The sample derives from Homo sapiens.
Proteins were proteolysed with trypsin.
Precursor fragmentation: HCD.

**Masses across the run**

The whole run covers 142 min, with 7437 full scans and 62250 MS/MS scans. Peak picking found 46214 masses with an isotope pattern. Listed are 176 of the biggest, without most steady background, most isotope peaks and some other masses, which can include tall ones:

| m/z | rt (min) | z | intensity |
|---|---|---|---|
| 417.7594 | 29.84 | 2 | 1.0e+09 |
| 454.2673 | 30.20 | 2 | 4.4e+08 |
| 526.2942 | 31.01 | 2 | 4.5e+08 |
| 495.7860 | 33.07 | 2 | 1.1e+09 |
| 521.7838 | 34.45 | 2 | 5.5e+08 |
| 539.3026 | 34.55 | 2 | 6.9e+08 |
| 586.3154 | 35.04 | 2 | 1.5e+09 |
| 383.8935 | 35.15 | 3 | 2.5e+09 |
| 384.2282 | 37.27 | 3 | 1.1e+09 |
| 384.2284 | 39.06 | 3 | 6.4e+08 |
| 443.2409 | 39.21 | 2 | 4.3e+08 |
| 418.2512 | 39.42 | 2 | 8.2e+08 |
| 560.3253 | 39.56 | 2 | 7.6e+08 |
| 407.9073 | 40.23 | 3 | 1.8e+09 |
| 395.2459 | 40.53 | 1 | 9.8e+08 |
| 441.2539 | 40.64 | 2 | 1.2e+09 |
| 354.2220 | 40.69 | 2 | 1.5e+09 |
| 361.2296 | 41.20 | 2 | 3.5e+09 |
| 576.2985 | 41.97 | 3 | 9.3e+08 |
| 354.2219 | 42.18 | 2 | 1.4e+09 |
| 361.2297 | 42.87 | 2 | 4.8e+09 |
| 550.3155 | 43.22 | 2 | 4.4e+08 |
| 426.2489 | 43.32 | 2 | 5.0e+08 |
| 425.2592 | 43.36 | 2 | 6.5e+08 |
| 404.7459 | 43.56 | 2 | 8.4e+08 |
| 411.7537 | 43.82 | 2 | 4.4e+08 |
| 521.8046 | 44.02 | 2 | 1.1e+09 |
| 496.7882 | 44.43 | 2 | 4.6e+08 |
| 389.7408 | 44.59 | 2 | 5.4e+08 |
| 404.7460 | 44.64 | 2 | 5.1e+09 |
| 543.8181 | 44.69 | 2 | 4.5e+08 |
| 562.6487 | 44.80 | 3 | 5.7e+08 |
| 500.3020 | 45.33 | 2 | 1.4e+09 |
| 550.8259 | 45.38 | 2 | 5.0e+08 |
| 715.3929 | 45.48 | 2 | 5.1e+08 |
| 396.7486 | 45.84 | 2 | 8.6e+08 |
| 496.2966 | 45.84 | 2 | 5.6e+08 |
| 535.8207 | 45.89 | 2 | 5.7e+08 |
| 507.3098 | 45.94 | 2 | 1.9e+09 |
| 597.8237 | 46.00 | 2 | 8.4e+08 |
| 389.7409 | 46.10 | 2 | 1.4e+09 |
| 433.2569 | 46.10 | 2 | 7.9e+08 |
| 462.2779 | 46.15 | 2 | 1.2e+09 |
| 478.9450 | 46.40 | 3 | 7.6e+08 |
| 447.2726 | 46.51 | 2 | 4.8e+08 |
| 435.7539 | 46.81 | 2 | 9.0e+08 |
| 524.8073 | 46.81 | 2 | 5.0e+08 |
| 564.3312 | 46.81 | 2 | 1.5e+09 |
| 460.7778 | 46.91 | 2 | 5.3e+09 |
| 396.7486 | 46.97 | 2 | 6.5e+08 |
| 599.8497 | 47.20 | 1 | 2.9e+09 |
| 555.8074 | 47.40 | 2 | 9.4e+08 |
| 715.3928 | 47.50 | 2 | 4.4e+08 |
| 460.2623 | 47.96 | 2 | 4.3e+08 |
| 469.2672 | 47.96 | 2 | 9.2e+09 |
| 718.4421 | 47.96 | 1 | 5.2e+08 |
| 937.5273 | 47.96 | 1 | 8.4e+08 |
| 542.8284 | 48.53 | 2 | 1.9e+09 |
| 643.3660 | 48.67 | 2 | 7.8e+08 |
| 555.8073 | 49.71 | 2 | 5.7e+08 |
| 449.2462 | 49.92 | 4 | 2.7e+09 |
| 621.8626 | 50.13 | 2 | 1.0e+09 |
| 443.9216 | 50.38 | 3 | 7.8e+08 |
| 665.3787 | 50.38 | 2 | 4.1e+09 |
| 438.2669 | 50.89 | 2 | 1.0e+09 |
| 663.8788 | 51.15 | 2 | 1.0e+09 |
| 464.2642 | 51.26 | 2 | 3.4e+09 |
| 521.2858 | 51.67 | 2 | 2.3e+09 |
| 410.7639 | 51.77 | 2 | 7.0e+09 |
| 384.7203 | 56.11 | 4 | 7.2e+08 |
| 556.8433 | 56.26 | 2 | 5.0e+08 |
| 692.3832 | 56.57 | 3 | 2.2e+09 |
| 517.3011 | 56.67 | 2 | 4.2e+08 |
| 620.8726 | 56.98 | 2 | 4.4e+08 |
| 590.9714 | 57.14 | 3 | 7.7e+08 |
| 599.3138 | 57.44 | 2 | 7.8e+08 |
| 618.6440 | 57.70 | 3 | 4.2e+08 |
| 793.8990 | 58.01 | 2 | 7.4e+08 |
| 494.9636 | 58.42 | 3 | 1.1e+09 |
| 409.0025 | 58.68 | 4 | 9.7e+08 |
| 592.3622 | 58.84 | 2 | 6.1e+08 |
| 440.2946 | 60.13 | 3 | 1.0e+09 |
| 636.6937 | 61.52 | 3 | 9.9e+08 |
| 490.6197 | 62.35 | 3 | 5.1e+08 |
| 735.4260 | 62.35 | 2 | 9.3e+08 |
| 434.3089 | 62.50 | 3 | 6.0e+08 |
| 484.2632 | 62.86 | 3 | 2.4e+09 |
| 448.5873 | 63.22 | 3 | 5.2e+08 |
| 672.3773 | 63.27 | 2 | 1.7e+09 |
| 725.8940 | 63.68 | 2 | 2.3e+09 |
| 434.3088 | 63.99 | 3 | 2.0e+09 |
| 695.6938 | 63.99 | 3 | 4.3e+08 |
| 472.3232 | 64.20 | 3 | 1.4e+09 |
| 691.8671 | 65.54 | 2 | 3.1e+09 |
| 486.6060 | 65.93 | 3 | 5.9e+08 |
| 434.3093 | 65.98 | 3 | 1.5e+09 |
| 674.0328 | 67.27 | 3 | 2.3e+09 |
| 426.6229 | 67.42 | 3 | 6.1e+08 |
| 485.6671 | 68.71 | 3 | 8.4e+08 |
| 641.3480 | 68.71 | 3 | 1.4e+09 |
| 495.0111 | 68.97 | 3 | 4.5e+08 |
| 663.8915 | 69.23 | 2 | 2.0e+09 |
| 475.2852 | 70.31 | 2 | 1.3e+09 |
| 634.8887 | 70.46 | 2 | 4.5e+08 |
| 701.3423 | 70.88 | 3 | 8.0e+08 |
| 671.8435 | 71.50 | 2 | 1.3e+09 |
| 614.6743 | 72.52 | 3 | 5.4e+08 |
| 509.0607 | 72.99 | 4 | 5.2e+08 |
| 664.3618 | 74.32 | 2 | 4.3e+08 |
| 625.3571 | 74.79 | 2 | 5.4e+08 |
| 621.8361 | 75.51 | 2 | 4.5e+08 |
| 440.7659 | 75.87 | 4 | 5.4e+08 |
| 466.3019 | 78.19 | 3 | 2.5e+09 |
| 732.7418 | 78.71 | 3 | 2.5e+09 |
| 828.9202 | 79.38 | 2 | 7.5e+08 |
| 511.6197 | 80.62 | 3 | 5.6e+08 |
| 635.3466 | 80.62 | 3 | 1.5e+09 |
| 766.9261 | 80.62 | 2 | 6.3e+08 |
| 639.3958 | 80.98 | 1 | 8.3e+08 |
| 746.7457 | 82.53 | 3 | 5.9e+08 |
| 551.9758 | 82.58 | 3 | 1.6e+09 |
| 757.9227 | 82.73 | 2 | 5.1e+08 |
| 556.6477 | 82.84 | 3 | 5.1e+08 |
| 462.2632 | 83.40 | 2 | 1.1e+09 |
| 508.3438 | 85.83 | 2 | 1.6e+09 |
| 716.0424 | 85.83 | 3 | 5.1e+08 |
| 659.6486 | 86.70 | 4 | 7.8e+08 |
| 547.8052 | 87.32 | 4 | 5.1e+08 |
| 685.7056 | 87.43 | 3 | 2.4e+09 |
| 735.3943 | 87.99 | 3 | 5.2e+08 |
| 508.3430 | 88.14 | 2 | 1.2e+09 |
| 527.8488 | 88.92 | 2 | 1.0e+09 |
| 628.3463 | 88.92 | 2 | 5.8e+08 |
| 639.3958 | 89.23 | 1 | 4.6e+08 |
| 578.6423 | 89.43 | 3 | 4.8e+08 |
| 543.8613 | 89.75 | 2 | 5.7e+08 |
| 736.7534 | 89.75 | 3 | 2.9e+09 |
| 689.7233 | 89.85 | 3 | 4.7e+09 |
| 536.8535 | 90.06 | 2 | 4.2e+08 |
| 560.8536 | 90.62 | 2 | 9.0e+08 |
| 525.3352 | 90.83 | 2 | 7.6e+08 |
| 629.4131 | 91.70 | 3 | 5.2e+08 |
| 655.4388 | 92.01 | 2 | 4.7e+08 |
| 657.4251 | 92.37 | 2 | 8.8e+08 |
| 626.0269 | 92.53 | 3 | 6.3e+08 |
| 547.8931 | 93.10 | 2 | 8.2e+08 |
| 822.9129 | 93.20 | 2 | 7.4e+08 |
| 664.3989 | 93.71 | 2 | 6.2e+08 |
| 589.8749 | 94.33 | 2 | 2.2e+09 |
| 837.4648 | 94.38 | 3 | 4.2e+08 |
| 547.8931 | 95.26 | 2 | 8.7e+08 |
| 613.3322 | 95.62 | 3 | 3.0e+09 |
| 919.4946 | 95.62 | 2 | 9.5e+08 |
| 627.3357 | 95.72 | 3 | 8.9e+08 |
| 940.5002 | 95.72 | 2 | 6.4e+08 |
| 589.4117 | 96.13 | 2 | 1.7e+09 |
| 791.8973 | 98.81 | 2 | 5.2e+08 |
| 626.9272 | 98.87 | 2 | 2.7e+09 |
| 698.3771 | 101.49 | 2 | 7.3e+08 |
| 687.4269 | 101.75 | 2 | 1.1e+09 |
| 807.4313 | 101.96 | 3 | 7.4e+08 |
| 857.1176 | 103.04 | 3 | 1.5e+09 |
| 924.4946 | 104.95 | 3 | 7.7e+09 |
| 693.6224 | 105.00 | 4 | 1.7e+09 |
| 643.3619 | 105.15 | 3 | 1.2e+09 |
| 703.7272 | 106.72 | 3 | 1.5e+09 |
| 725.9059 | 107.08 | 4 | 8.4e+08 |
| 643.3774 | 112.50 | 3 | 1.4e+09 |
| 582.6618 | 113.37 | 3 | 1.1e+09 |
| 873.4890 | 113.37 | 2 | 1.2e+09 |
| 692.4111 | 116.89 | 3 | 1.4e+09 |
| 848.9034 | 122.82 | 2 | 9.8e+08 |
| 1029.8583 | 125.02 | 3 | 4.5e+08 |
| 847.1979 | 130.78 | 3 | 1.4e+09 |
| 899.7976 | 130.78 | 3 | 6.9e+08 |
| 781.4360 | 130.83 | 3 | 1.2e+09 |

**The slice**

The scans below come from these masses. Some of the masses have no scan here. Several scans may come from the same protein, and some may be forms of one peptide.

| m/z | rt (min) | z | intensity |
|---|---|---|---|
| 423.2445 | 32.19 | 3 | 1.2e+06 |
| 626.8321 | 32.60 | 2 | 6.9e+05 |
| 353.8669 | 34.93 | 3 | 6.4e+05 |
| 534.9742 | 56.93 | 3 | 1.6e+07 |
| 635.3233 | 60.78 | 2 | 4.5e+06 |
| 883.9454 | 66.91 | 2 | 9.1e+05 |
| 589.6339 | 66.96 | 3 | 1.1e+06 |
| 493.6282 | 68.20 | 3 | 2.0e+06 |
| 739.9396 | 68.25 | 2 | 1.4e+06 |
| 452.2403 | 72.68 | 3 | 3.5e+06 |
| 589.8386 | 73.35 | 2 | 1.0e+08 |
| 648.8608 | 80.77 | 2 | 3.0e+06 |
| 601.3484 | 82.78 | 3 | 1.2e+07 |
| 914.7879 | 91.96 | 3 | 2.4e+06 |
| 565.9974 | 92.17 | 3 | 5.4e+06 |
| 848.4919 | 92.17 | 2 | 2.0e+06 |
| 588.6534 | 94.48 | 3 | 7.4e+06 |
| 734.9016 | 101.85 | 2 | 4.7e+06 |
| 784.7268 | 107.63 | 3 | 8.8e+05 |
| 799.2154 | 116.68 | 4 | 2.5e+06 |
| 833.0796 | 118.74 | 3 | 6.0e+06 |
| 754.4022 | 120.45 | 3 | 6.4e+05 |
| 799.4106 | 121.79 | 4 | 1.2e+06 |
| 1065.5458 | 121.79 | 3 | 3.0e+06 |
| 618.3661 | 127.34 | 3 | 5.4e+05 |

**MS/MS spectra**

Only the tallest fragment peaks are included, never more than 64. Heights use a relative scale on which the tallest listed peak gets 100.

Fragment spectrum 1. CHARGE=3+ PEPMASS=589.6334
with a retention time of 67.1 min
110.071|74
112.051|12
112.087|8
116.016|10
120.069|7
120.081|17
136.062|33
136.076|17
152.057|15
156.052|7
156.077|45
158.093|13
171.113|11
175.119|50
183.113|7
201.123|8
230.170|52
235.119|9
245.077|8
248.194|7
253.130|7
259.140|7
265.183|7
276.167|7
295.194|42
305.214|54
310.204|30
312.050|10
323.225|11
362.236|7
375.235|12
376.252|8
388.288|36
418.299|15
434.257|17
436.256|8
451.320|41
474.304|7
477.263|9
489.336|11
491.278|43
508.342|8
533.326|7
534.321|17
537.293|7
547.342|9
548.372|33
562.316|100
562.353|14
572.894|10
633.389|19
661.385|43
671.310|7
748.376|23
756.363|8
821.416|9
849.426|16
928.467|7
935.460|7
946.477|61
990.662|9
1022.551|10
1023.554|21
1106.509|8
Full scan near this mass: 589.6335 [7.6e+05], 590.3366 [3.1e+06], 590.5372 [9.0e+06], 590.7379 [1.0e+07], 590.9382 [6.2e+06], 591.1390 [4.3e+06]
Putative IDs:
1) [TMTpro]-GEAVC[Carbamidomethyl]PTC[Carbamidomethyl]NVVTR: 99%
Source protein: Zinc finger protein 512B (ZNF512B, Q96KM6)
Matched peaks: 112.087 imm. R-NH3; 158.093 y1-NH3; 175.119 y1; 259.140 y2-NH3; 276.167 y2; 305.214 tag ion; 362.236 b1; 375.235 y3; 474.304 y4; 491.278 b2; 534.321 a3; 562.316 b3; 633.389 a4; 661.385 b4; 748.376 y6; 821.416 b5; 849.426 y7; 928.467 y8-H2O; 946.477 y8; 1106.509 y9

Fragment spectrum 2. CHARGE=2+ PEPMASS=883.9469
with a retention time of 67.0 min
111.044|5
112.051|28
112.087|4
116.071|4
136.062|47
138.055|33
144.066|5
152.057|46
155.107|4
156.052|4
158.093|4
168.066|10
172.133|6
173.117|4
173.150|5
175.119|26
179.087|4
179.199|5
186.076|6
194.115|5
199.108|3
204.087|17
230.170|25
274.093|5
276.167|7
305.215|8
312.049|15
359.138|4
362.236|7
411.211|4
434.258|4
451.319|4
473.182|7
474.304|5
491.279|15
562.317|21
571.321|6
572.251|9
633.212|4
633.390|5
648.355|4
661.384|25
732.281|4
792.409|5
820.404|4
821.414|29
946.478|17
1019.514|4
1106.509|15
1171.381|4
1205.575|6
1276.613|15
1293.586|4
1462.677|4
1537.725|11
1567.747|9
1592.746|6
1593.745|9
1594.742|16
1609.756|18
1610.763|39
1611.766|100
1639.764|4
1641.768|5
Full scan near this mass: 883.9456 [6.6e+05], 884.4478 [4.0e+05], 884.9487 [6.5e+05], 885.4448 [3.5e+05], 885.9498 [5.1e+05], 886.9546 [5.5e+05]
Same neutral mass as scan 1, at another charge and at about the same time. The peaks in common include that scan's b3, b4, b5, y1, y2, y4, y8 and y9.
Putative IDs:
1) [TMTpro]-GEAVC[Carbamidomethyl]PTC[Carbamidomethyl]NVVTR: 99%
Source protein: Zinc finger protein 512B (ZNF512B, Q96KM6)
Matched peaks: 112.087 imm. R-NH3; 158.093 y1-NH3; 175.119 y1; 276.167 y2; 305.215 tag ion; 359.138 int. C[Carbamidomethyl]PT; 362.236 b1; 473.182 int. PTC[Carbamidomethyl]N; 474.304 y4; 491.279 b2; 562.317 b3; 571.321 y5-NH3; 572.251 int. PTC[Carbamidomethyl]NV; 633.390 a4; 661.384 b4; 821.414 b5; 946.478 y8; 1019.514 b7; 1106.509 y9; 1205.575 y10; 1276.613 y11; 1293.586 b9

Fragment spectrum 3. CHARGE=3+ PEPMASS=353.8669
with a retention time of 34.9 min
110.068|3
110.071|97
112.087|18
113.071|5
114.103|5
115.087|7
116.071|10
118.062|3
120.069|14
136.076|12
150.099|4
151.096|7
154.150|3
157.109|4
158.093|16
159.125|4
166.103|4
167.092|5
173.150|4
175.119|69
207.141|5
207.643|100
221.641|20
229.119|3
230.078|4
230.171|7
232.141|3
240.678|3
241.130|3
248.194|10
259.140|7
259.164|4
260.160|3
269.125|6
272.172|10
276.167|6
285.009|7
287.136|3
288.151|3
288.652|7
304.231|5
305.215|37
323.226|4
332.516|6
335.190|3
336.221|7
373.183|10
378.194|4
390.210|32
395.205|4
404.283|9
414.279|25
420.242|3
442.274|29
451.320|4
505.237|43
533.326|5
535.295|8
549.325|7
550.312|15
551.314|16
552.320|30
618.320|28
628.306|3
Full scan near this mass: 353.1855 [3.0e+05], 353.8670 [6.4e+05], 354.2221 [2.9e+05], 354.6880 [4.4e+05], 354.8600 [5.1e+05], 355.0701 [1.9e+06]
Putative IDs:
1) [TMTpro]-HDLGSAR: 60%
2) [TMTpro]-HLDGSAR: 5%
These differ by one swap of neighbours.
Source protein: Isoform 4 of Succinate dehydrogenase [ubiquinone] cytochrome b small subunit, mitochondrial (SDHD, O14521-4), if the peptide is right
Matched peaks (top candidate): 110.071 imm. H; 112.087 imm. R-NH3; 157.109 y1-H2O; 158.093 y1-NH3; 175.119 y1; 221.641 b1^2; 305.215 tag ion; 373.183 y4-NH3; 390.210 y4; 414.279 a1; 442.274 b1; 618.320 y6

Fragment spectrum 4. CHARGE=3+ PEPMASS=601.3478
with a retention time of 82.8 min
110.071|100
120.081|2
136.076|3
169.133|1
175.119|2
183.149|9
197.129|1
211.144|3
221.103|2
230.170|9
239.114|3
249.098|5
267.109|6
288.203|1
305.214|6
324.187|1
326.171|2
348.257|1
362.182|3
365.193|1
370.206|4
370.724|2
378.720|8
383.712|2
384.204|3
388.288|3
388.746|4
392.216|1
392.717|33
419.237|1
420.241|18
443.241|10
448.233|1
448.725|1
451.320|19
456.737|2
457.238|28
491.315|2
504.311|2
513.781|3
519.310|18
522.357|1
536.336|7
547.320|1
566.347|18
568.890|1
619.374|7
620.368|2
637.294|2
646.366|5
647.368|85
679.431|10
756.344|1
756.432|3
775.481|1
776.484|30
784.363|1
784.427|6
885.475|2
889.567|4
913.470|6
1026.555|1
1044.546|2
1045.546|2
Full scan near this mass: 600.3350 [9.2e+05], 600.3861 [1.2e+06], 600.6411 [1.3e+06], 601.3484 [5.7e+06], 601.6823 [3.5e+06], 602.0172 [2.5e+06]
Putative IDs:
1) [TMTpro]-DVQHELPLDK[TMTpro]: 99%
Source protein: Complex I intermediate-associated protein 30, mitochondrial (NDUFAF1, Q9Y375)
Matched peaks: 110.071 imm. H; 183.149 int. LP-CO; 211.144 int. LP; 239.114 int. HE-CO; 249.098 int. HE-H2O; 267.109 int. HE; 305.214 tag ion; 326.171 int. PLD; 365.193 int. VQH; 383.712 b4-H2O^2; 384.204 b4-NH3^2; 388.746 y4^2; 392.717 b4^2; 420.241 b1; 448.233 b5-H2O^2; 448.725 b5-NH3^2; 451.320 y1; 457.238 b5^2; 491.315 a2; 513.781 b6^2; 519.310 b2; 566.347 y2; 619.374 a3; 647.368 b3; 679.431 y3; 756.432 a4; 776.484 y4; 784.427 b4; 885.475 a5; 889.567 y5; 913.470 b5; 1026.555 b6

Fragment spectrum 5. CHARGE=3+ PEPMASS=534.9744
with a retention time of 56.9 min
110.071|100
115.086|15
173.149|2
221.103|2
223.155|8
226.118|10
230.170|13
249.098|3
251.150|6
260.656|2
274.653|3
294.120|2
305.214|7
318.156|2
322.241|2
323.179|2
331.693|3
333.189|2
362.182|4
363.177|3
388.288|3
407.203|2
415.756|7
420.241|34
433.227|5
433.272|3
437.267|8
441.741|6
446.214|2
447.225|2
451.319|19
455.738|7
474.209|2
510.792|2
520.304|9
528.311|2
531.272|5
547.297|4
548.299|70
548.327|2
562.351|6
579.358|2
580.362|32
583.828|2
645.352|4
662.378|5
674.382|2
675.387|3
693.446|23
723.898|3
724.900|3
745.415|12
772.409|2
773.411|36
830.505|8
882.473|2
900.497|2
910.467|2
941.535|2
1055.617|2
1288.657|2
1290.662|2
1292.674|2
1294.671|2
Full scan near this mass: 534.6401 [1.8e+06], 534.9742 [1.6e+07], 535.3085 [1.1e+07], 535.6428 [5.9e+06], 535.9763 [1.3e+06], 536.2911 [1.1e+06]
Putative IDs:
1) [TMTpro]-DQPQHLEK[TMTpro]: 99%
Source protein: Pleckstrin homology domain-containing family A member 7 (PLEKHA7, Q6IQ23)
Matched peaks: 110.071 imm. H; 223.155 int. HL-CO; 226.118 int. QP; 251.150 int. HL; 305.214 tag ion; 363.177 int. PQH; 415.756 y4^2; 420.241 b1; 447.225 b5-NH3^2; 451.319 y1; 455.738 b5^2; 520.304 a2; 528.311 y6^2; 531.272 b2-NH3; 548.299 b2; 562.351 y2-H2O; 580.362 y2; 583.828 y7-NH3^2; 645.352 b3; 693.446 y3; 745.415 a4; 773.411 b4; 830.505 y4; 882.473 a5; 910.467 b5; 941.535 y5-NH3; 1055.617 y6

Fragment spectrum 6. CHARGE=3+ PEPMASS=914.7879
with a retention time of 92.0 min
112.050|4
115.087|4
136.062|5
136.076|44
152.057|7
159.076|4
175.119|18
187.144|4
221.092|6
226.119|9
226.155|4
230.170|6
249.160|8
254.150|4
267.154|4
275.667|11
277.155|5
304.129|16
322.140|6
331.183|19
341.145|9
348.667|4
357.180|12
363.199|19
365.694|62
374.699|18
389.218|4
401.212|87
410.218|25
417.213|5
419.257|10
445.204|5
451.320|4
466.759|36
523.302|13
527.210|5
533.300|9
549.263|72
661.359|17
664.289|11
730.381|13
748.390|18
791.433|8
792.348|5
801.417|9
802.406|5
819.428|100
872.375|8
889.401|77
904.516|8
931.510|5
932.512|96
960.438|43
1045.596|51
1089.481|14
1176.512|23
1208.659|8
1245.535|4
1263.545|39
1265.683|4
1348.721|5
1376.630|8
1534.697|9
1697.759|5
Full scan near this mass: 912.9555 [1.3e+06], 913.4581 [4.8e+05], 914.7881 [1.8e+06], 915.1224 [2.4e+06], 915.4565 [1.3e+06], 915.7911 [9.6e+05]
Putative IDs:
1) [TMTpro]-NNQSALLYGTLSSEAPQDGESTR: 99%
Source protein: Complex I intermediate-associated protein 30, mitochondrial (NDUFAF1, Q9Y375)
Matched peaks: 136.076 imm. Y; 159.076 int. SA; 175.119 y1; 221.092 int. YG; 226.119 int. PQ; 249.160 int. LY-CO; 277.155 int. LY; 304.129 int. YGT-H2O; 322.140 int. YGT; 341.145 int. PQD; 363.199 y3; 419.257 b1; 445.204 y8^2; 527.210 int. PQDGE; 533.300 b2; 549.263 y5; 661.359 b3; 664.289 y6; 730.381 b4-H2O; 748.390 b4; 791.433 a5; 792.348 y7; 801.417 b5-H2O; 802.406 b5-NH3; 819.428 b5; 872.375 y8-NH3; 889.401 y8; 904.516 a6; 932.512 b6; 960.438 y9; 1045.596 b7; 1089.481 y10; 1176.512 y11; 1208.659 b8; 1245.535 y12-H2O; 1263.545 y12; 1265.683 b9; 1348.721 b10-H2O; 1376.630 y13; 1534.697 y15; 1697.759 y16

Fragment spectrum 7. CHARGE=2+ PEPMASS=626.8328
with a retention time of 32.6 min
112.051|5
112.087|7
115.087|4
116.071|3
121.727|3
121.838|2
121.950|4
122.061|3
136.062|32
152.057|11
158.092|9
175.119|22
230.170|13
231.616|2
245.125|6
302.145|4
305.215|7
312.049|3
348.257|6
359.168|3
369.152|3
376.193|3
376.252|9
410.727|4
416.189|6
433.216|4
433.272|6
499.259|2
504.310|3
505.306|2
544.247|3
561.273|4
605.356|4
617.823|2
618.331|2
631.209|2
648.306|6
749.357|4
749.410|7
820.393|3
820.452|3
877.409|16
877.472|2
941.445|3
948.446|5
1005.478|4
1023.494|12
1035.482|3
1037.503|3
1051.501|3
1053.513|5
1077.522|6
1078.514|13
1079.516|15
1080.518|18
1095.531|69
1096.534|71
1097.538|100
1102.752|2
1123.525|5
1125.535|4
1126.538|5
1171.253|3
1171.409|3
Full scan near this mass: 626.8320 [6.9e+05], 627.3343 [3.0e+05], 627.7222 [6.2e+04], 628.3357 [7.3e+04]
Putative IDs:
1) [TMTpro]-AGATSGAGGGSR: 99%
Source protein: Transcription factor SOX-11 (SOX11, P35716)
Matched peaks: 112.087 imm. R-NH3; 158.092 y1-NH3; 175.119 y1; 245.125 y2-NH3; 302.145 y3-NH3; 305.215 tag ion; 348.257 a1; 359.168 y4-NH3; 376.193 y4; 376.252 b1; 416.189 y5-NH3; 433.216 y5; 433.272 b2; 504.310 b3; 544.247 y7-NH3; 561.273 y7; 605.356 b4; 617.823 precursor-H2O^2; 618.331 precursor-H2O^2 iso1; 648.306 y8; 749.357 y9; 749.410 b6; 820.393 y10; 820.452 b7; 877.409 y11; 877.472 b8

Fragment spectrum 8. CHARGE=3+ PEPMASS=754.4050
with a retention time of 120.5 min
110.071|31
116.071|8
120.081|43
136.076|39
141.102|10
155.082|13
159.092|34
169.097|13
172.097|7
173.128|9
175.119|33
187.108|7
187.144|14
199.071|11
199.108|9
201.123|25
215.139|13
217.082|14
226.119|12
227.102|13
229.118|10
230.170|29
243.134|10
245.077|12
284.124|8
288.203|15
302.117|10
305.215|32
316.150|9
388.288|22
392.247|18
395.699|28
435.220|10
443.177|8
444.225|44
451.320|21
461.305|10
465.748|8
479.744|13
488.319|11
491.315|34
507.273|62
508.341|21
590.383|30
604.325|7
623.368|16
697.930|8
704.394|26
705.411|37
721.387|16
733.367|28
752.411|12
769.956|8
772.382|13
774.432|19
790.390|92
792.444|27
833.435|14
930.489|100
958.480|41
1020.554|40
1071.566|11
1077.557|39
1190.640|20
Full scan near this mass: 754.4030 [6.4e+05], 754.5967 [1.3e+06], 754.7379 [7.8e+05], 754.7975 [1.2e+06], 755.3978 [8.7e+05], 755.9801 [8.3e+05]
Putative IDs:
1) [TMTpro]-SDPEGPALLFPESELSIR: 99%
Source protein: Zinc transporter ZIP11 (SLC39A11, Q8N1S5)
Matched peaks: 120.081 imm. F; 141.102 int. PA-CO; 155.082 int. GP; 169.097 int. PA; 173.128 int. LS-CO; 175.119 y1; 199.071 int. ES-H2O; 199.108 int. PE-CO; 201.123 int. LS; 215.139 int. EL-CO; 217.082 int. ES; 226.119 int. GPA; 227.102 int. PE; 243.134 int. EL; 284.124 int. PEG; 288.203 y2; 305.215 tag ion; 392.247 b1; 443.177 int. PESE; 465.748 y8^2; 488.319 y4; 507.273 b2; 604.325 b3; 704.394 y6; 733.367 b4; 772.382 b5-H2O; 790.390 b5; 833.435 y7; 930.489 y8; 958.480 b7; 1071.566 b8; 1077.557 y9; 1190.640 y10

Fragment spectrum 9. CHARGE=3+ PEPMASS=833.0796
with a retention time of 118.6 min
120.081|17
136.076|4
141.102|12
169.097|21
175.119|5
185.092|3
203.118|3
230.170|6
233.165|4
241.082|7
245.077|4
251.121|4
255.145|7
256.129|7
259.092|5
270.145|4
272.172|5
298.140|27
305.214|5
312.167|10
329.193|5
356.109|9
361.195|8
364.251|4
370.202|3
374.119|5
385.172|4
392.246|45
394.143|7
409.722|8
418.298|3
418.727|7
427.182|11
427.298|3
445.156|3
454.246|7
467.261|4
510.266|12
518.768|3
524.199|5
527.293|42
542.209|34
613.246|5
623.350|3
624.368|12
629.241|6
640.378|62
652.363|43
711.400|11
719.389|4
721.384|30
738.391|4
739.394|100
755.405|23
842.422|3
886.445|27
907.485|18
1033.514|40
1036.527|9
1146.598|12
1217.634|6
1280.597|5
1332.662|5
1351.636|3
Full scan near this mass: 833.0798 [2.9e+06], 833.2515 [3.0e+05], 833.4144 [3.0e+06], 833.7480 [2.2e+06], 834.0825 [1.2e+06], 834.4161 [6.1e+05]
Putative IDs:
1) [TMTpro]-SPYSPAEEDALFMDLPTGPR: 99%
Source protein: Pleckstrin homology domain-containing family A member 7 (PLEKHA7, Q6IQ23)
Matched peaks: 120.081 imm. F; 136.076 imm. Y; 141.102 int. PA-CO; 169.097 int. PA; 175.119 y1; 185.092 int. SP; 241.082 int. EE-H2O; 245.077 int. ED; 255.145 y2-NH3; 256.129 int. SPA; 259.092 int. EE; 272.172 y2; 298.140 int. PAE; 305.214 tag ion; 312.167 y3-NH3; 329.193 y3; 356.109 int. EED-H2O; 364.251 a1; 374.119 int. EED; 385.172 int. SPAE; 392.246 b1; 394.143 int. FMD; 427.182 int. PAEE; 445.156 int. AEED; 510.266 y5-NH3; 527.293 y5; 542.209 int. PAEED; 613.246 int. PAEEDA; 623.350 y6-NH3; 624.368 a3; 640.378 y6; 652.363 b3; 711.400 a4; 721.384 b4-H2O; 739.394 b4; 755.405 y7; 886.445 y8; 907.485 b6; 1033.514 y9; 1036.527 b7; 1146.598 y10; 1217.634 y11; 1280.597 b9; 1332.662 y12; 1351.636 b10

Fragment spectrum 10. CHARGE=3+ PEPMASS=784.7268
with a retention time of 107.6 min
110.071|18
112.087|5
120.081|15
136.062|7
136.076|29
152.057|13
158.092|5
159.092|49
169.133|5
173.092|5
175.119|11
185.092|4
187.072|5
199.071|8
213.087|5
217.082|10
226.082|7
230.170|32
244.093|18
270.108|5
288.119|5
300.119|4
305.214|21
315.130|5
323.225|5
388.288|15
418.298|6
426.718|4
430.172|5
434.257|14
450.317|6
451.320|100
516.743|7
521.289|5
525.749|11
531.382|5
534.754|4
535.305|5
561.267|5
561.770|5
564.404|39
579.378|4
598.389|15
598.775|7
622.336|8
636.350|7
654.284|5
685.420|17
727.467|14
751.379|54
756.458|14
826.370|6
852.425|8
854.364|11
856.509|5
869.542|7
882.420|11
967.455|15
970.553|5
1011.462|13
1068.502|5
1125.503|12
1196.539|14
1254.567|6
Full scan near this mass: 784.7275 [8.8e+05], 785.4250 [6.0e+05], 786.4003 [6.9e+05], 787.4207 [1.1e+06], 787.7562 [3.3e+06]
Putative IDs:
1) [TMTpro]-ESTEMENAWNEYLK[TMTpro]: 99%
Source protein: Pleckstrin homology domain-containing family A member 7 (PLEKHA7, Q6IQ23)
Matched peaks: 136.076 imm. Y; 159.092 imm. W; 226.082 int. EN-H2O; 244.093 int. EN; 305.214 tag ion; 315.130 int. ENA; 430.172 int. WNE; 434.257 b1; 451.320 y1; 521.289 b2; 564.404 y2; 622.336 b3; 727.467 y3; 751.379 b4; 856.509 y4; 882.420 b5; 970.553 y5; 1011.462 b6; 1125.503 b7; 1196.539 b8

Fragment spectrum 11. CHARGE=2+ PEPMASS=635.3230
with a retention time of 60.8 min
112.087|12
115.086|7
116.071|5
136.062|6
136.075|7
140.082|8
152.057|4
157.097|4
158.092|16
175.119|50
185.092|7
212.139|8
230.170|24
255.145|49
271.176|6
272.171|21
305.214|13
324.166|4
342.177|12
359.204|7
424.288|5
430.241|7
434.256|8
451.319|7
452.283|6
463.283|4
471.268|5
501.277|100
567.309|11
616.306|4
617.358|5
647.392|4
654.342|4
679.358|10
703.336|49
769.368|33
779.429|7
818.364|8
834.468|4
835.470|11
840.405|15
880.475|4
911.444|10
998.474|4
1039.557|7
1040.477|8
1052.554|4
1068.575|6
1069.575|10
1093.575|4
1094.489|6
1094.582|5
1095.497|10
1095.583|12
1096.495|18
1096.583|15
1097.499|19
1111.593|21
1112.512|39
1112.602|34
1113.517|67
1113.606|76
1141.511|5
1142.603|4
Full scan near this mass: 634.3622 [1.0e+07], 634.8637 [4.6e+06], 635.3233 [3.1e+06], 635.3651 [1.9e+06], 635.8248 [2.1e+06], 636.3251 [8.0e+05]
Putative IDs:
1) [TMTpro]-FDSDAASPR: 99%
Source protein: HLA class I histocompatibility antigen, B alpha chain (HLA-B, P01889) (or a close relative)
Matched peaks: 112.087 imm. R-NH3; 157.097 int. SP-CO; 158.092 y1-NH3; 175.119 y1; 185.092 int. SP; 255.145 y2-NH3; 272.171 y2; 305.214 tag ion; 342.177 y3-NH3; 359.204 y3; 424.288 a1; 430.241 y4; 452.283 b1; 501.277 y5; 567.309 b2; 616.306 y6; 654.342 b3; 703.336 y7; 769.368 b4; 818.364 y8; 840.405 b5; 911.444 b6; 998.474 b7

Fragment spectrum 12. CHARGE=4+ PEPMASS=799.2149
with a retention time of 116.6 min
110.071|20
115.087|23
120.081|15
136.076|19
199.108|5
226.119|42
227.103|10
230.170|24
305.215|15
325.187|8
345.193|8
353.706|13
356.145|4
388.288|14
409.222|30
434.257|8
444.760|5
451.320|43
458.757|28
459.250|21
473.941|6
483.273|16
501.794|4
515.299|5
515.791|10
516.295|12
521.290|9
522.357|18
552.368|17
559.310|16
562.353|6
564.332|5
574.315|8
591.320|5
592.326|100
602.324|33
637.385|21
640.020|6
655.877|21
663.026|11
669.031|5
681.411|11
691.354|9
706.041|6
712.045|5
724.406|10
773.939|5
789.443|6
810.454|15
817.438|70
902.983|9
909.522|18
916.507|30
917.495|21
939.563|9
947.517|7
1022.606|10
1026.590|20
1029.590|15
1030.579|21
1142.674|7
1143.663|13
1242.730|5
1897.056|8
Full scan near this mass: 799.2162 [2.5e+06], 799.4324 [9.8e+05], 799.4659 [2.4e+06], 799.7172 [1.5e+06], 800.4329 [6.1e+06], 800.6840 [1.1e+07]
Putative IDs:
1) [TMTpro]-ESAPQVLLPEEEK[TMTpro]IIVEETK[TMTpro]: 99%
Source protein: Isoform 1 of Rho guanine nucleotide exchange factor 7 (ARHGEF7, Q14155-1) (or a close relative)
Matched peaks: 305.215 tag ion; 325.187 int. PQV; 356.145 int. PEE; 434.257 b1; 451.320 y1; 521.290 b2; 552.368 y2; 564.332 a3; 574.315 b3-H2O; 592.326 b3; 681.411 y3; 789.443 a5; 810.454 y4; 817.438 b5; 909.522 y5; 916.507 b6; 917.495 int. PEEEK[TMTpro]; 1022.606 y6; 1026.590 y12^2; 1029.590 b7; 1030.579 int. PEEEK[TMTpro]I; 1142.674 b8

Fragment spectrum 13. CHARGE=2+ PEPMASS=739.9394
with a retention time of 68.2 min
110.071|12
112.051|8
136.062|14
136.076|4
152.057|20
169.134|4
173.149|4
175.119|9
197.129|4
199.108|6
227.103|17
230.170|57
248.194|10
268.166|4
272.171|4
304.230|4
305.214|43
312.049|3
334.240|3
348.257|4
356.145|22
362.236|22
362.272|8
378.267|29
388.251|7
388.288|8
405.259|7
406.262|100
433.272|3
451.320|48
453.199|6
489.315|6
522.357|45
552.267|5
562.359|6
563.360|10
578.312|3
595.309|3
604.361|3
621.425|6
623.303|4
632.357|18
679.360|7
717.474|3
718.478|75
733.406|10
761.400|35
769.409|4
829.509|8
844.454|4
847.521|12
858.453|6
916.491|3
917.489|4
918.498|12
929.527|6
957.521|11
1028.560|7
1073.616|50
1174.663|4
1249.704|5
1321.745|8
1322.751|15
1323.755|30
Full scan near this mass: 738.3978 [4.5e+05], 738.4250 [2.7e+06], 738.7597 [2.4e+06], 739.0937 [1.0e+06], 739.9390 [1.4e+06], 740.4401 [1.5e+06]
Putative IDs:
1) [TMTpro]-TPEEPVAK[TMTpro]: 99%
Source protein: Zinc finger protein 512B (ZNF512B, Q96KM6)
Matched peaks: 169.134 int. PV-CO; 197.129 int. PV; 199.108 int. PE-CO; 227.103 int. PE; 268.166 int. PVA; 305.214 tag ion; 356.145 int. PEE; 378.267 a1; 406.262 b1; 451.320 y1; 453.199 int. PEEP; 522.357 y2; 552.267 int. PEEPV; 604.361 a3; 621.425 y3; 623.303 int. PEEPVA; 632.357 b3; 718.478 y4; 733.406 a4; 761.400 b4; 829.509 y5-H2O; 847.521 y5; 858.453 b5; 929.527 a6; 957.521 b6; 1028.560 b7; 1073.616 y7

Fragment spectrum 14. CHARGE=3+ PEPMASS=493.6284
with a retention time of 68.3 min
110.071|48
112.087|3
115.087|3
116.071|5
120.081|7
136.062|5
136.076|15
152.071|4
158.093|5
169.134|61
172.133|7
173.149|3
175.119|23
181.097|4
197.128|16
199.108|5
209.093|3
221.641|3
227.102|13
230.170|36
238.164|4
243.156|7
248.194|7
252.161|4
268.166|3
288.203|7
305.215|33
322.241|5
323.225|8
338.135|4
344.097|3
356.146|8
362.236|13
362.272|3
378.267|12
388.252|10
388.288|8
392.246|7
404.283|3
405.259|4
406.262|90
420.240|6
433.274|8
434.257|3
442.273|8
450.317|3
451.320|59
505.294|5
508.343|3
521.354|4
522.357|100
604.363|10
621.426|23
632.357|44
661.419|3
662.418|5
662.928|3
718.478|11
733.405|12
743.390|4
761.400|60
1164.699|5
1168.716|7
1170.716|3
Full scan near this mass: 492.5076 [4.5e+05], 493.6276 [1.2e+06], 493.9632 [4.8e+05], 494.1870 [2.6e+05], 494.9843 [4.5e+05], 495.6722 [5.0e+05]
The same neutral mass as scan 13, at another charge and at about the same time. Recurring here: that scan's b1, b3, b4, y1, y2, y3 and y4.
Putative IDs:
1) [TMTpro]-TPEEPVAK[TMTpro]: 99%
Source protein: Zinc finger protein 512B (ZNF512B, Q96KM6)
Matched peaks: 169.134 int. PV-CO; 197.128 int. PV; 199.108 int. PE-CO; 209.093 int. PE-H2O; 227.102 int. PE; 268.166 int. PVA; 305.215 tag ion; 338.135 int. PEE-H2O; 356.146 int. PEE; 378.267 a1; 406.262 b1; 451.320 y1; 522.357 y2; 604.363 a3; 621.426 y3; 632.357 b3; 718.478 y4; 733.405 a4; 743.390 b4-H2O; 761.400 b4

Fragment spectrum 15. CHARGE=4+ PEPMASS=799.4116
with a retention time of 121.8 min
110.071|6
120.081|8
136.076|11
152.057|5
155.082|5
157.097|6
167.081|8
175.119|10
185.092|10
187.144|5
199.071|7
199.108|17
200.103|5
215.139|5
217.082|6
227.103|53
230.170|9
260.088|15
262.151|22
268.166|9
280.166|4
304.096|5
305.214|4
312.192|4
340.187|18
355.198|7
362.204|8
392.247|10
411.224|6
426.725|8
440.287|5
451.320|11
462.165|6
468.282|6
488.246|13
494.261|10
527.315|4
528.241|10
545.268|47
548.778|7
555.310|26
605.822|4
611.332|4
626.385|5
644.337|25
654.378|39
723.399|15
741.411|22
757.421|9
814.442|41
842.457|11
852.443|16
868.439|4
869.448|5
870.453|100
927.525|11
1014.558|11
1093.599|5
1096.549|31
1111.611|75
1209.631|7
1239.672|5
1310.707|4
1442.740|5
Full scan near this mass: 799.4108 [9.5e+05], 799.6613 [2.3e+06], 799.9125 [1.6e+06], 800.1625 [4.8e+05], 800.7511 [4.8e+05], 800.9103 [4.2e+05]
Putative IDs:
1) [TMTpro]-SYVSEPELATLSGDMAQPSLGLVGPESR: 99%
Source protein: Pleckstrin homology domain-containing family A member 7 (PLEKHA7, Q6IQ23)
Matched peaks: 136.076 imm. Y; 155.082 int. GP; 157.097 int. VG; 167.081 int. PS-H2O; 175.119 y1; 185.092 int. PS; 187.144 int. TL-CO; 199.071 int. SE-H2O; 199.108 int. EP-CO; 200.103 int. AQ; 215.139 int. TL; 217.082 int. SE; 227.103 int. EP; 260.088 int. SGD; 262.151 y2; 304.096 int. GDM; 305.214 tag ion; 340.187 int. PEL; 355.198 int. PSLG; 392.247 b1; 411.224 int. PELA; 468.282 int. PSLGL; 488.246 y4; 527.315 a2; 528.241 y5-NH3; 545.268 y5; 555.310 b2; 611.332 y12-H2O^2; 626.385 a3; 644.337 y6; 654.378 b3; 723.399 b4-H2O; 741.411 b4; 757.421 y7; 814.442 y8; 842.457 a5; 852.443 b5-H2O; 870.453 b5; 927.525 y9; 1014.558 y10; 1093.599 y11-H2O; 1096.549 b7; 1111.611 y11; 1209.631 b8; 1239.672 y12; 1310.707 y13

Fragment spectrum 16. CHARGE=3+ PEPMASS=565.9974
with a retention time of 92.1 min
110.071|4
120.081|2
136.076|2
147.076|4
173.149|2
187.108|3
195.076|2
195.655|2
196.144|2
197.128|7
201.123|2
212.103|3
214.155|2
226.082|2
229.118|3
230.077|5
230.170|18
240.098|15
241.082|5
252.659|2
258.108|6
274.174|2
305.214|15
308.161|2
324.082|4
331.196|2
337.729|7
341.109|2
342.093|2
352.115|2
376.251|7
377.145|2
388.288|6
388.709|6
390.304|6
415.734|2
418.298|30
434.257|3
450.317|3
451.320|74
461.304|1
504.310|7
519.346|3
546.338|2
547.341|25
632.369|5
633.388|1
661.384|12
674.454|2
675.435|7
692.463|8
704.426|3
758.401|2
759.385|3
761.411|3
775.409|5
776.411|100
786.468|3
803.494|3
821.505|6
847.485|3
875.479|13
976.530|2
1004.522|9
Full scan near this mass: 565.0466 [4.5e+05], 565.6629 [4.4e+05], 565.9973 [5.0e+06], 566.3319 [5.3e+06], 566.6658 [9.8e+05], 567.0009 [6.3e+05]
Putative IDs:
1) [TMTpro]-LENDVEQLK[TMTpro]: 99%
Source protein: Pleckstrin homology domain-containing family A member 7 (PLEKHA7, Q6IQ23)
Matched peaks: 201.123 int. VE-CO; 229.118 int. VE; 230.077 int. ND; 240.098 int. EQ-H2O; 258.108 int. EQ; 305.214 tag ion; 390.304 a1; 418.298 b1; 451.320 y1; 519.346 a2; 547.341 b2; 633.388 a3; 661.384 b3; 674.454 y3-H2O; 675.435 y3-NH3; 692.463 y3; 758.401 b4-H2O; 759.385 b4-NH3; 776.411 b4; 803.494 y4-H2O; 821.505 y4; 847.485 a5; 875.479 b5; 976.530 a6; 1004.522 b6

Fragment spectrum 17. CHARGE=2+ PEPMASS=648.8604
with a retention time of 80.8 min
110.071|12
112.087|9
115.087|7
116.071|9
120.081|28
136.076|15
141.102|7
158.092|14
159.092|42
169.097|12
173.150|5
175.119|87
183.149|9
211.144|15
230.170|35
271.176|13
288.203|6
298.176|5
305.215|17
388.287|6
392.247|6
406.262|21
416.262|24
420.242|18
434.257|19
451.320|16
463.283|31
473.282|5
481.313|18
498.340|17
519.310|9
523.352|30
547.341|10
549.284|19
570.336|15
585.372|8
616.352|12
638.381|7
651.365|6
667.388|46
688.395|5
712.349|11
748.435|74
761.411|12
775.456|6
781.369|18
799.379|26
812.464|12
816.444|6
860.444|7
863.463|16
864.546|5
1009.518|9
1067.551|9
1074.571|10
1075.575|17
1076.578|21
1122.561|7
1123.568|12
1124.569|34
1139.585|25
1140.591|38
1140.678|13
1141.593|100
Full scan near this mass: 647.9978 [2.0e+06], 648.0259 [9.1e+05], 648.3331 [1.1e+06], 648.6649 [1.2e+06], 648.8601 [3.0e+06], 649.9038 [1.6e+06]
Putative IDs:
1) [TMTpro]-EDYSPLIR: 99%
Source protein: Ubiquitin-protein ligase E3A (UBE3A, Q05086)
Matched peaks: 112.087 imm. R-NH3; 136.076 imm. Y; 158.092 y1-NH3; 175.119 y1; 271.176 y2-NH3; 288.203 y2; 298.176 int. SPL; 305.215 tag ion; 406.262 a1; 434.257 b1; 481.313 y4-NH3; 498.340 y4; 549.284 b2; 585.372 y5; 712.349 b3; 748.435 y6; 781.369 b4-H2O; 799.379 b4; 863.463 y7; 1009.518 b6

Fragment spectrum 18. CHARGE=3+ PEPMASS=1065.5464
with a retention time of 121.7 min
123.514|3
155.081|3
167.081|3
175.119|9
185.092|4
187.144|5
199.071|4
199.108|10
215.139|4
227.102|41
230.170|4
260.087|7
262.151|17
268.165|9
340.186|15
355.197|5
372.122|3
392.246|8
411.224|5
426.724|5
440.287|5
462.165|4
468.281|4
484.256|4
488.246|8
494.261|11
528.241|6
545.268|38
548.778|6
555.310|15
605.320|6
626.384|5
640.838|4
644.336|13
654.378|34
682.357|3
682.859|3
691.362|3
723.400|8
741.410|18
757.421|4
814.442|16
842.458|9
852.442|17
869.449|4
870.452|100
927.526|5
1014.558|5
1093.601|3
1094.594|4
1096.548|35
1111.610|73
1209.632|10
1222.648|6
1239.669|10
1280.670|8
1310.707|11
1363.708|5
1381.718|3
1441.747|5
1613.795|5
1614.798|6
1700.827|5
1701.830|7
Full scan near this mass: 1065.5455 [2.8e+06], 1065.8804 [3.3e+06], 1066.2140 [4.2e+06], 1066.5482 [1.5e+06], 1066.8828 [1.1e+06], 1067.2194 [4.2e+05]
The same neutral mass as scan 15, at another charge and at about the same time. Recurring here: that scan's y6, y7, y8, y9, y10, y11, y12 and y13.
Putative IDs:
1) [TMTpro]-SYVSEPELATLSGDMAQPSLGLVGPESR: 99%
Source protein: Pleckstrin homology domain-containing family A member 7 (PLEKHA7, Q6IQ23)
Matched peaks: 155.081 int. GP; 167.081 int. PS-H2O; 175.119 y1; 185.092 int. PS; 187.144 int. TL-CO; 199.108 int. EP-CO; 215.139 int. TL; 227.102 int. EP; 260.087 int. SGD; 262.151 y2; 340.186 int. PEL; 355.197 int. PSLG; 392.246 b1; 411.224 int. PELA; 468.281 int. PSLGL; 488.246 y4; 528.241 y5-NH3; 545.268 y5; 555.310 b2; 626.384 a3; 644.336 y6; 654.378 b3; 723.400 b4-H2O; 741.410 b4; 757.421 y7; 814.442 y8; 842.458 a5; 852.442 b5-H2O; 870.452 b5; 927.526 y9; 1014.558 y10; 1093.601 y11-H2O; 1094.594 y11-NH3; 1096.548 b7; 1111.610 y11; 1209.632 b8; 1222.648 y12-NH3; 1239.669 y12; 1280.670 b9; 1310.707 y13; 1363.708 b10-H2O; 1381.718 b10; 1441.747 y14; 1613.795 y16; 1614.798 y16 iso1; 1700.827 y17; 1701.830 y17 iso1

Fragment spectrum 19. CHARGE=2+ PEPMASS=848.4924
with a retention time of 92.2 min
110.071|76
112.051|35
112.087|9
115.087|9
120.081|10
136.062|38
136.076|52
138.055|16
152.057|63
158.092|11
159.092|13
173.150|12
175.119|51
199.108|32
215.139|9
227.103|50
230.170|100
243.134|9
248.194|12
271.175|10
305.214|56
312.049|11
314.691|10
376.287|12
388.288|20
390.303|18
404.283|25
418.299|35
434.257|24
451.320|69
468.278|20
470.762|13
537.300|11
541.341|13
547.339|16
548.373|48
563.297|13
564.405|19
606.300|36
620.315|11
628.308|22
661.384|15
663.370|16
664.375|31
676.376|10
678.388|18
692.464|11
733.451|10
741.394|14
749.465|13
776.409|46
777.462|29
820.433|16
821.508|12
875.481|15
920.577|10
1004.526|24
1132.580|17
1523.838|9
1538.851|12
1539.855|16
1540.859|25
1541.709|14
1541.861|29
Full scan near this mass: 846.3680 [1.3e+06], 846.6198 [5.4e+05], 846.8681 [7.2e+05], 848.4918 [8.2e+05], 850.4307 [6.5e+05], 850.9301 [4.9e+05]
The same neutral mass as scan 16, at another charge and at about the same time. The peaks in common include that scan's b2, b3, b4, b5, b6, y1, y3 and y4.
Putative IDs:
1) [TMTpro]-LENDVEQLK[TMTpro]: 99%
Source protein: Pleckstrin homology domain-containing family A member 7 (PLEKHA7, Q6IQ23)
Matched peaks: 305.214 tag ion; 390.303 a1; 418.299 b1; 451.320 y1; 547.339 b2; 564.405 y2; 661.384 b3; 692.464 y3; 776.409 b4; 821.508 y4; 875.481 b5; 920.577 y5; 1004.526 b6; 1132.580 b7

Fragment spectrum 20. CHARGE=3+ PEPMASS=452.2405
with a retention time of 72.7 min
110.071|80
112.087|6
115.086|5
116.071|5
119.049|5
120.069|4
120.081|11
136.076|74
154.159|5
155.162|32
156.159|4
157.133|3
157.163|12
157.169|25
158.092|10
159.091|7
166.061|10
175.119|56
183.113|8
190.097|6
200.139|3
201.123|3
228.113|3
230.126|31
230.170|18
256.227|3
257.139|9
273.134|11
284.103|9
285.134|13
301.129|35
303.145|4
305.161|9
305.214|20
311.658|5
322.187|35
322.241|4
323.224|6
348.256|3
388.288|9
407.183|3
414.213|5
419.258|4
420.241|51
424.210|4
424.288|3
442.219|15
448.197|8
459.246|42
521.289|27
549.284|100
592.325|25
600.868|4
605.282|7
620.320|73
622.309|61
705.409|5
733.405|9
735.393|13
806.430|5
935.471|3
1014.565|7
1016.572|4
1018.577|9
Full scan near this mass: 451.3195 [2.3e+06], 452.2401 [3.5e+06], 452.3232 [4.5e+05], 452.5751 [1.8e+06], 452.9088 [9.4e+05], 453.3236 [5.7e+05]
Putative IDs:
1) [TMTpro]-DEAIYHFR: 99%
Source protein: Complex I intermediate-associated protein 30, mitochondrial (NDUFAF1, Q9Y375)
Matched peaks: 110.071 imm. H; 112.087 imm. R-NH3; 120.081 imm. F; 136.076 imm. Y; 158.092 y1-NH3; 175.119 y1; 230.126 y3^2; 257.139 int. HF-CO; 273.134 int. YH-CO; 285.134 int. HF; 301.129 int. YH; 303.145 y4-NH3^2; 305.161 y2-NH3; 305.214 tag ion; 311.658 y4^2; 322.187 y2; 414.213 int. IYH; 420.241 b1; 442.219 y3-NH3; 448.197 int. YHF; 459.246 y3; 521.289 a2; 549.284 b2; 592.325 a3; 605.282 y4-NH3; 620.320 b3; 622.309 y4; 705.409 a4; 733.405 b4; 735.393 y5; 806.430 y6; 935.471 y7

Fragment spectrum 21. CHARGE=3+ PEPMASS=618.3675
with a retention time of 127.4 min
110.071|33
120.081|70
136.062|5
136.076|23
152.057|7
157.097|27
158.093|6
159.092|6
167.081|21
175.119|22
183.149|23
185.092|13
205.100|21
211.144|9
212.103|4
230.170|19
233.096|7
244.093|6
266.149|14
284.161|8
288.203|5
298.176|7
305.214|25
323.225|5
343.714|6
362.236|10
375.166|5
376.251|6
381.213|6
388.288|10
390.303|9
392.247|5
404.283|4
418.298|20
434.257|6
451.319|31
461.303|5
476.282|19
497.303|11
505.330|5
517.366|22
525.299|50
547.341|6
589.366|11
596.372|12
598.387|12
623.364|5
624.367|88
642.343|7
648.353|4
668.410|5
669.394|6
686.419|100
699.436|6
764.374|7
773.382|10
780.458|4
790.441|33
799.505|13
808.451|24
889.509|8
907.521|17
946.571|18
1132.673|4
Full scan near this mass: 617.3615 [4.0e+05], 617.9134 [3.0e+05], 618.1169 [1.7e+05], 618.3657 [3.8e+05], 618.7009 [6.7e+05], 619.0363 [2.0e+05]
Putative IDs:
1) [TMTpro]-GYVPSVFIPISTIR: 99%
Source protein: Signal transducer and activator of transcription 4 (STAT4, Q14765)
Matched peaks: 120.081 imm. F; 136.076 imm. Y; 157.097 int. PS-CO; 158.093 y1-NH3; 167.081 int. PS-H2O; 175.119 y1; 183.149 int. IP-CO; 185.092 int. PS; 211.144 int. IP; 266.149 int. VPS-H2O; 284.161 int. VPS; 288.203 y2; 298.176 int. PIS; 305.214 tag ion; 343.714 y6^2; 362.236 b1; 476.282 y4; 497.303 a2; 525.299 b2; 589.366 y5; 596.372 a3; 624.367 b3; 668.410 y6-H2O; 669.394 y6-NH3; 686.419 y6; 780.458 a5; 790.441 b5-H2O; 799.505 y7; 808.451 b5; 889.509 b6-H2O; 907.521 b6; 946.571 y8; 1132.673 y10

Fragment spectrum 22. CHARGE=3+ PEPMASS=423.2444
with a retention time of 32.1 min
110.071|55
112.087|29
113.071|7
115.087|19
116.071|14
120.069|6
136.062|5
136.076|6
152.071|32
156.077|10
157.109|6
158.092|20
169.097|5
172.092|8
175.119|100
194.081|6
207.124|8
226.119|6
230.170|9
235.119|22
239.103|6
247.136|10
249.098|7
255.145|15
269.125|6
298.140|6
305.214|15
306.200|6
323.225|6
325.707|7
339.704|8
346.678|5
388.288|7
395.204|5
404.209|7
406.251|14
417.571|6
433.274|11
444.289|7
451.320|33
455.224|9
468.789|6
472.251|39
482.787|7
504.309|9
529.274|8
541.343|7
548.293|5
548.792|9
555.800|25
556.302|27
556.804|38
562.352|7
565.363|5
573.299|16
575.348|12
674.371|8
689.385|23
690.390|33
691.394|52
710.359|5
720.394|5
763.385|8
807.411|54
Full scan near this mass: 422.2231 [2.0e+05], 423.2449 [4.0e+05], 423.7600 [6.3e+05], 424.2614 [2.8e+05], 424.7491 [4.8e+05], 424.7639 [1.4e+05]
Putative IDs:
1) [TMTpro]-RPHTPAER: 99%
Source protein: Pleckstrin homology domain-containing family A member 7 (PLEKHA7, Q6IQ23)
Matched peaks: 110.071 imm. H; 112.087 imm. R-NH3; 157.109 y1-H2O; 158.092 y1-NH3; 175.119 y1; 298.140 int. PAE; 305.214 tag ion; 339.704 b3-NH3^2; 346.678 y6-H2O^2; 395.204 y7-H2O^2; 404.209 y7^2; 417.571 precursor-NH3^3; 455.224 y4-NH3; 472.251 y4; 482.787 b6^2; 541.343 b2-NH3; 573.299 y5; 710.359 y6; 807.411 y7

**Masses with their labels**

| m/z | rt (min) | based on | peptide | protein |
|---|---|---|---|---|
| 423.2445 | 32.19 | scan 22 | [TMTpro]-RPHTPAER | PLEKHA7 |
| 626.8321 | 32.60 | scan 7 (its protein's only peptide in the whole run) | [TMTpro]-AGATSGAGGGSR | SOX11 (rests on one peptide) |
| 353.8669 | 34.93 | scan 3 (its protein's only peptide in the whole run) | [TMTpro]-HDLGSAR (uncertain) | SDHD, if the peptide is right (rests on one peptide) |
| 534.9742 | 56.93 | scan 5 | [TMTpro]-DQPQHLEK[TMTpro] | PLEKHA7 |
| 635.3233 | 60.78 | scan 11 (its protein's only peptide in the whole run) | [TMTpro]-FDSDAASPR | HLA-B (or a close relative) (rests on one peptide) |
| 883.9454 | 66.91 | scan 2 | [TMTpro]-GEAVC[Carbamidomethyl]PTC[Carbamidomethyl]NVVTR | ZNF512B |
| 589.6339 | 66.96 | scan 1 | [TMTpro]-GEAVC[Carbamidomethyl]PTC[Carbamidomethyl]NVVTR | ZNF512B |
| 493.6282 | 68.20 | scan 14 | [TMTpro]-TPEEPVAK[TMTpro] | ZNF512B |
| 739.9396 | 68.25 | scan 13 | [TMTpro]-TPEEPVAK[TMTpro] | ZNF512B |
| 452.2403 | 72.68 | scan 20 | [TMTpro]-DEAIYHFR | NDUFAF1 |
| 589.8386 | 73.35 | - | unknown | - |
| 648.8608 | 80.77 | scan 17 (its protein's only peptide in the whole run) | [TMTpro]-EDYSPLIR | UBE3A (rests on one peptide) |
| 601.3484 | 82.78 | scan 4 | [TMTpro]-DVQHELPLDK[TMTpro] | NDUFAF1 |
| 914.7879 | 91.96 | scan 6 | [TMTpro]-NNQSALLYGTLSSEAPQDGESTR | NDUFAF1 |
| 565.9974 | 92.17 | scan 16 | [TMTpro]-LENDVEQLK[TMTpro] | PLEKHA7 |
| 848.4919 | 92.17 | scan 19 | [TMTpro]-LENDVEQLK[TMTpro] | PLEKHA7 |
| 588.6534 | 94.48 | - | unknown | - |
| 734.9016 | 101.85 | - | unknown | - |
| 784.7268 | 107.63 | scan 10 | [TMTpro]-ESTEMENAWNEYLK[TMTpro] | PLEKHA7 |
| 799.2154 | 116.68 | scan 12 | [TMTpro]-ESAPQVLLPEEEK[TMTpro]IIVEETK[TMTpro] | ARHGEF7 (or a close relative) |
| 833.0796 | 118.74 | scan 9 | [TMTpro]-SPYSPAEEDALFMDLPTGPR | PLEKHA7 |
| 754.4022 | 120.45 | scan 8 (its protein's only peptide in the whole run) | [TMTpro]-SDPEGPALLFPESELSIR | SLC39A11 (rests on one peptide) |
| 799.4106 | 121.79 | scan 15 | [TMTpro]-SYVSEPELATLSGDMAQPSLGLVGPESR | PLEKHA7 |
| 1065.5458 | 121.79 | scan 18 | [TMTpro]-SYVSEPELATLSGDMAQPSLGLVGPESR | PLEKHA7 |
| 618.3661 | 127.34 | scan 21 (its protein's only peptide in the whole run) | [TMTpro]-GYVPSVFIPISTIR | STAT4 (rests on one peptide) |

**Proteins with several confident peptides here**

- Scans 1, 2, 13 and 14: 2 peptides of Zinc finger protein 512B (ZNF512B, Q96KM6). These scans cover residues 508-520 and 852-859 of its 892 residues.
- Scans 4, 6 and 20: 3 peptides of Complex I intermediate-associated protein 30, mitochondrial (NDUFAF1, Q9Y375). These scans cover residues 88-95, 157-179 and 269-278 of its 327 residues.
- Scans 5, 9, 10, 15, 16, 18, 19 and 22: 6 peptides of Pleckstrin homology domain-containing family A member 7 (PLEKHA7, Q6IQ23). These scans cover residues 363-382, 586-593, 738-745, 767-789 and 983-1010 of its 1121 residues.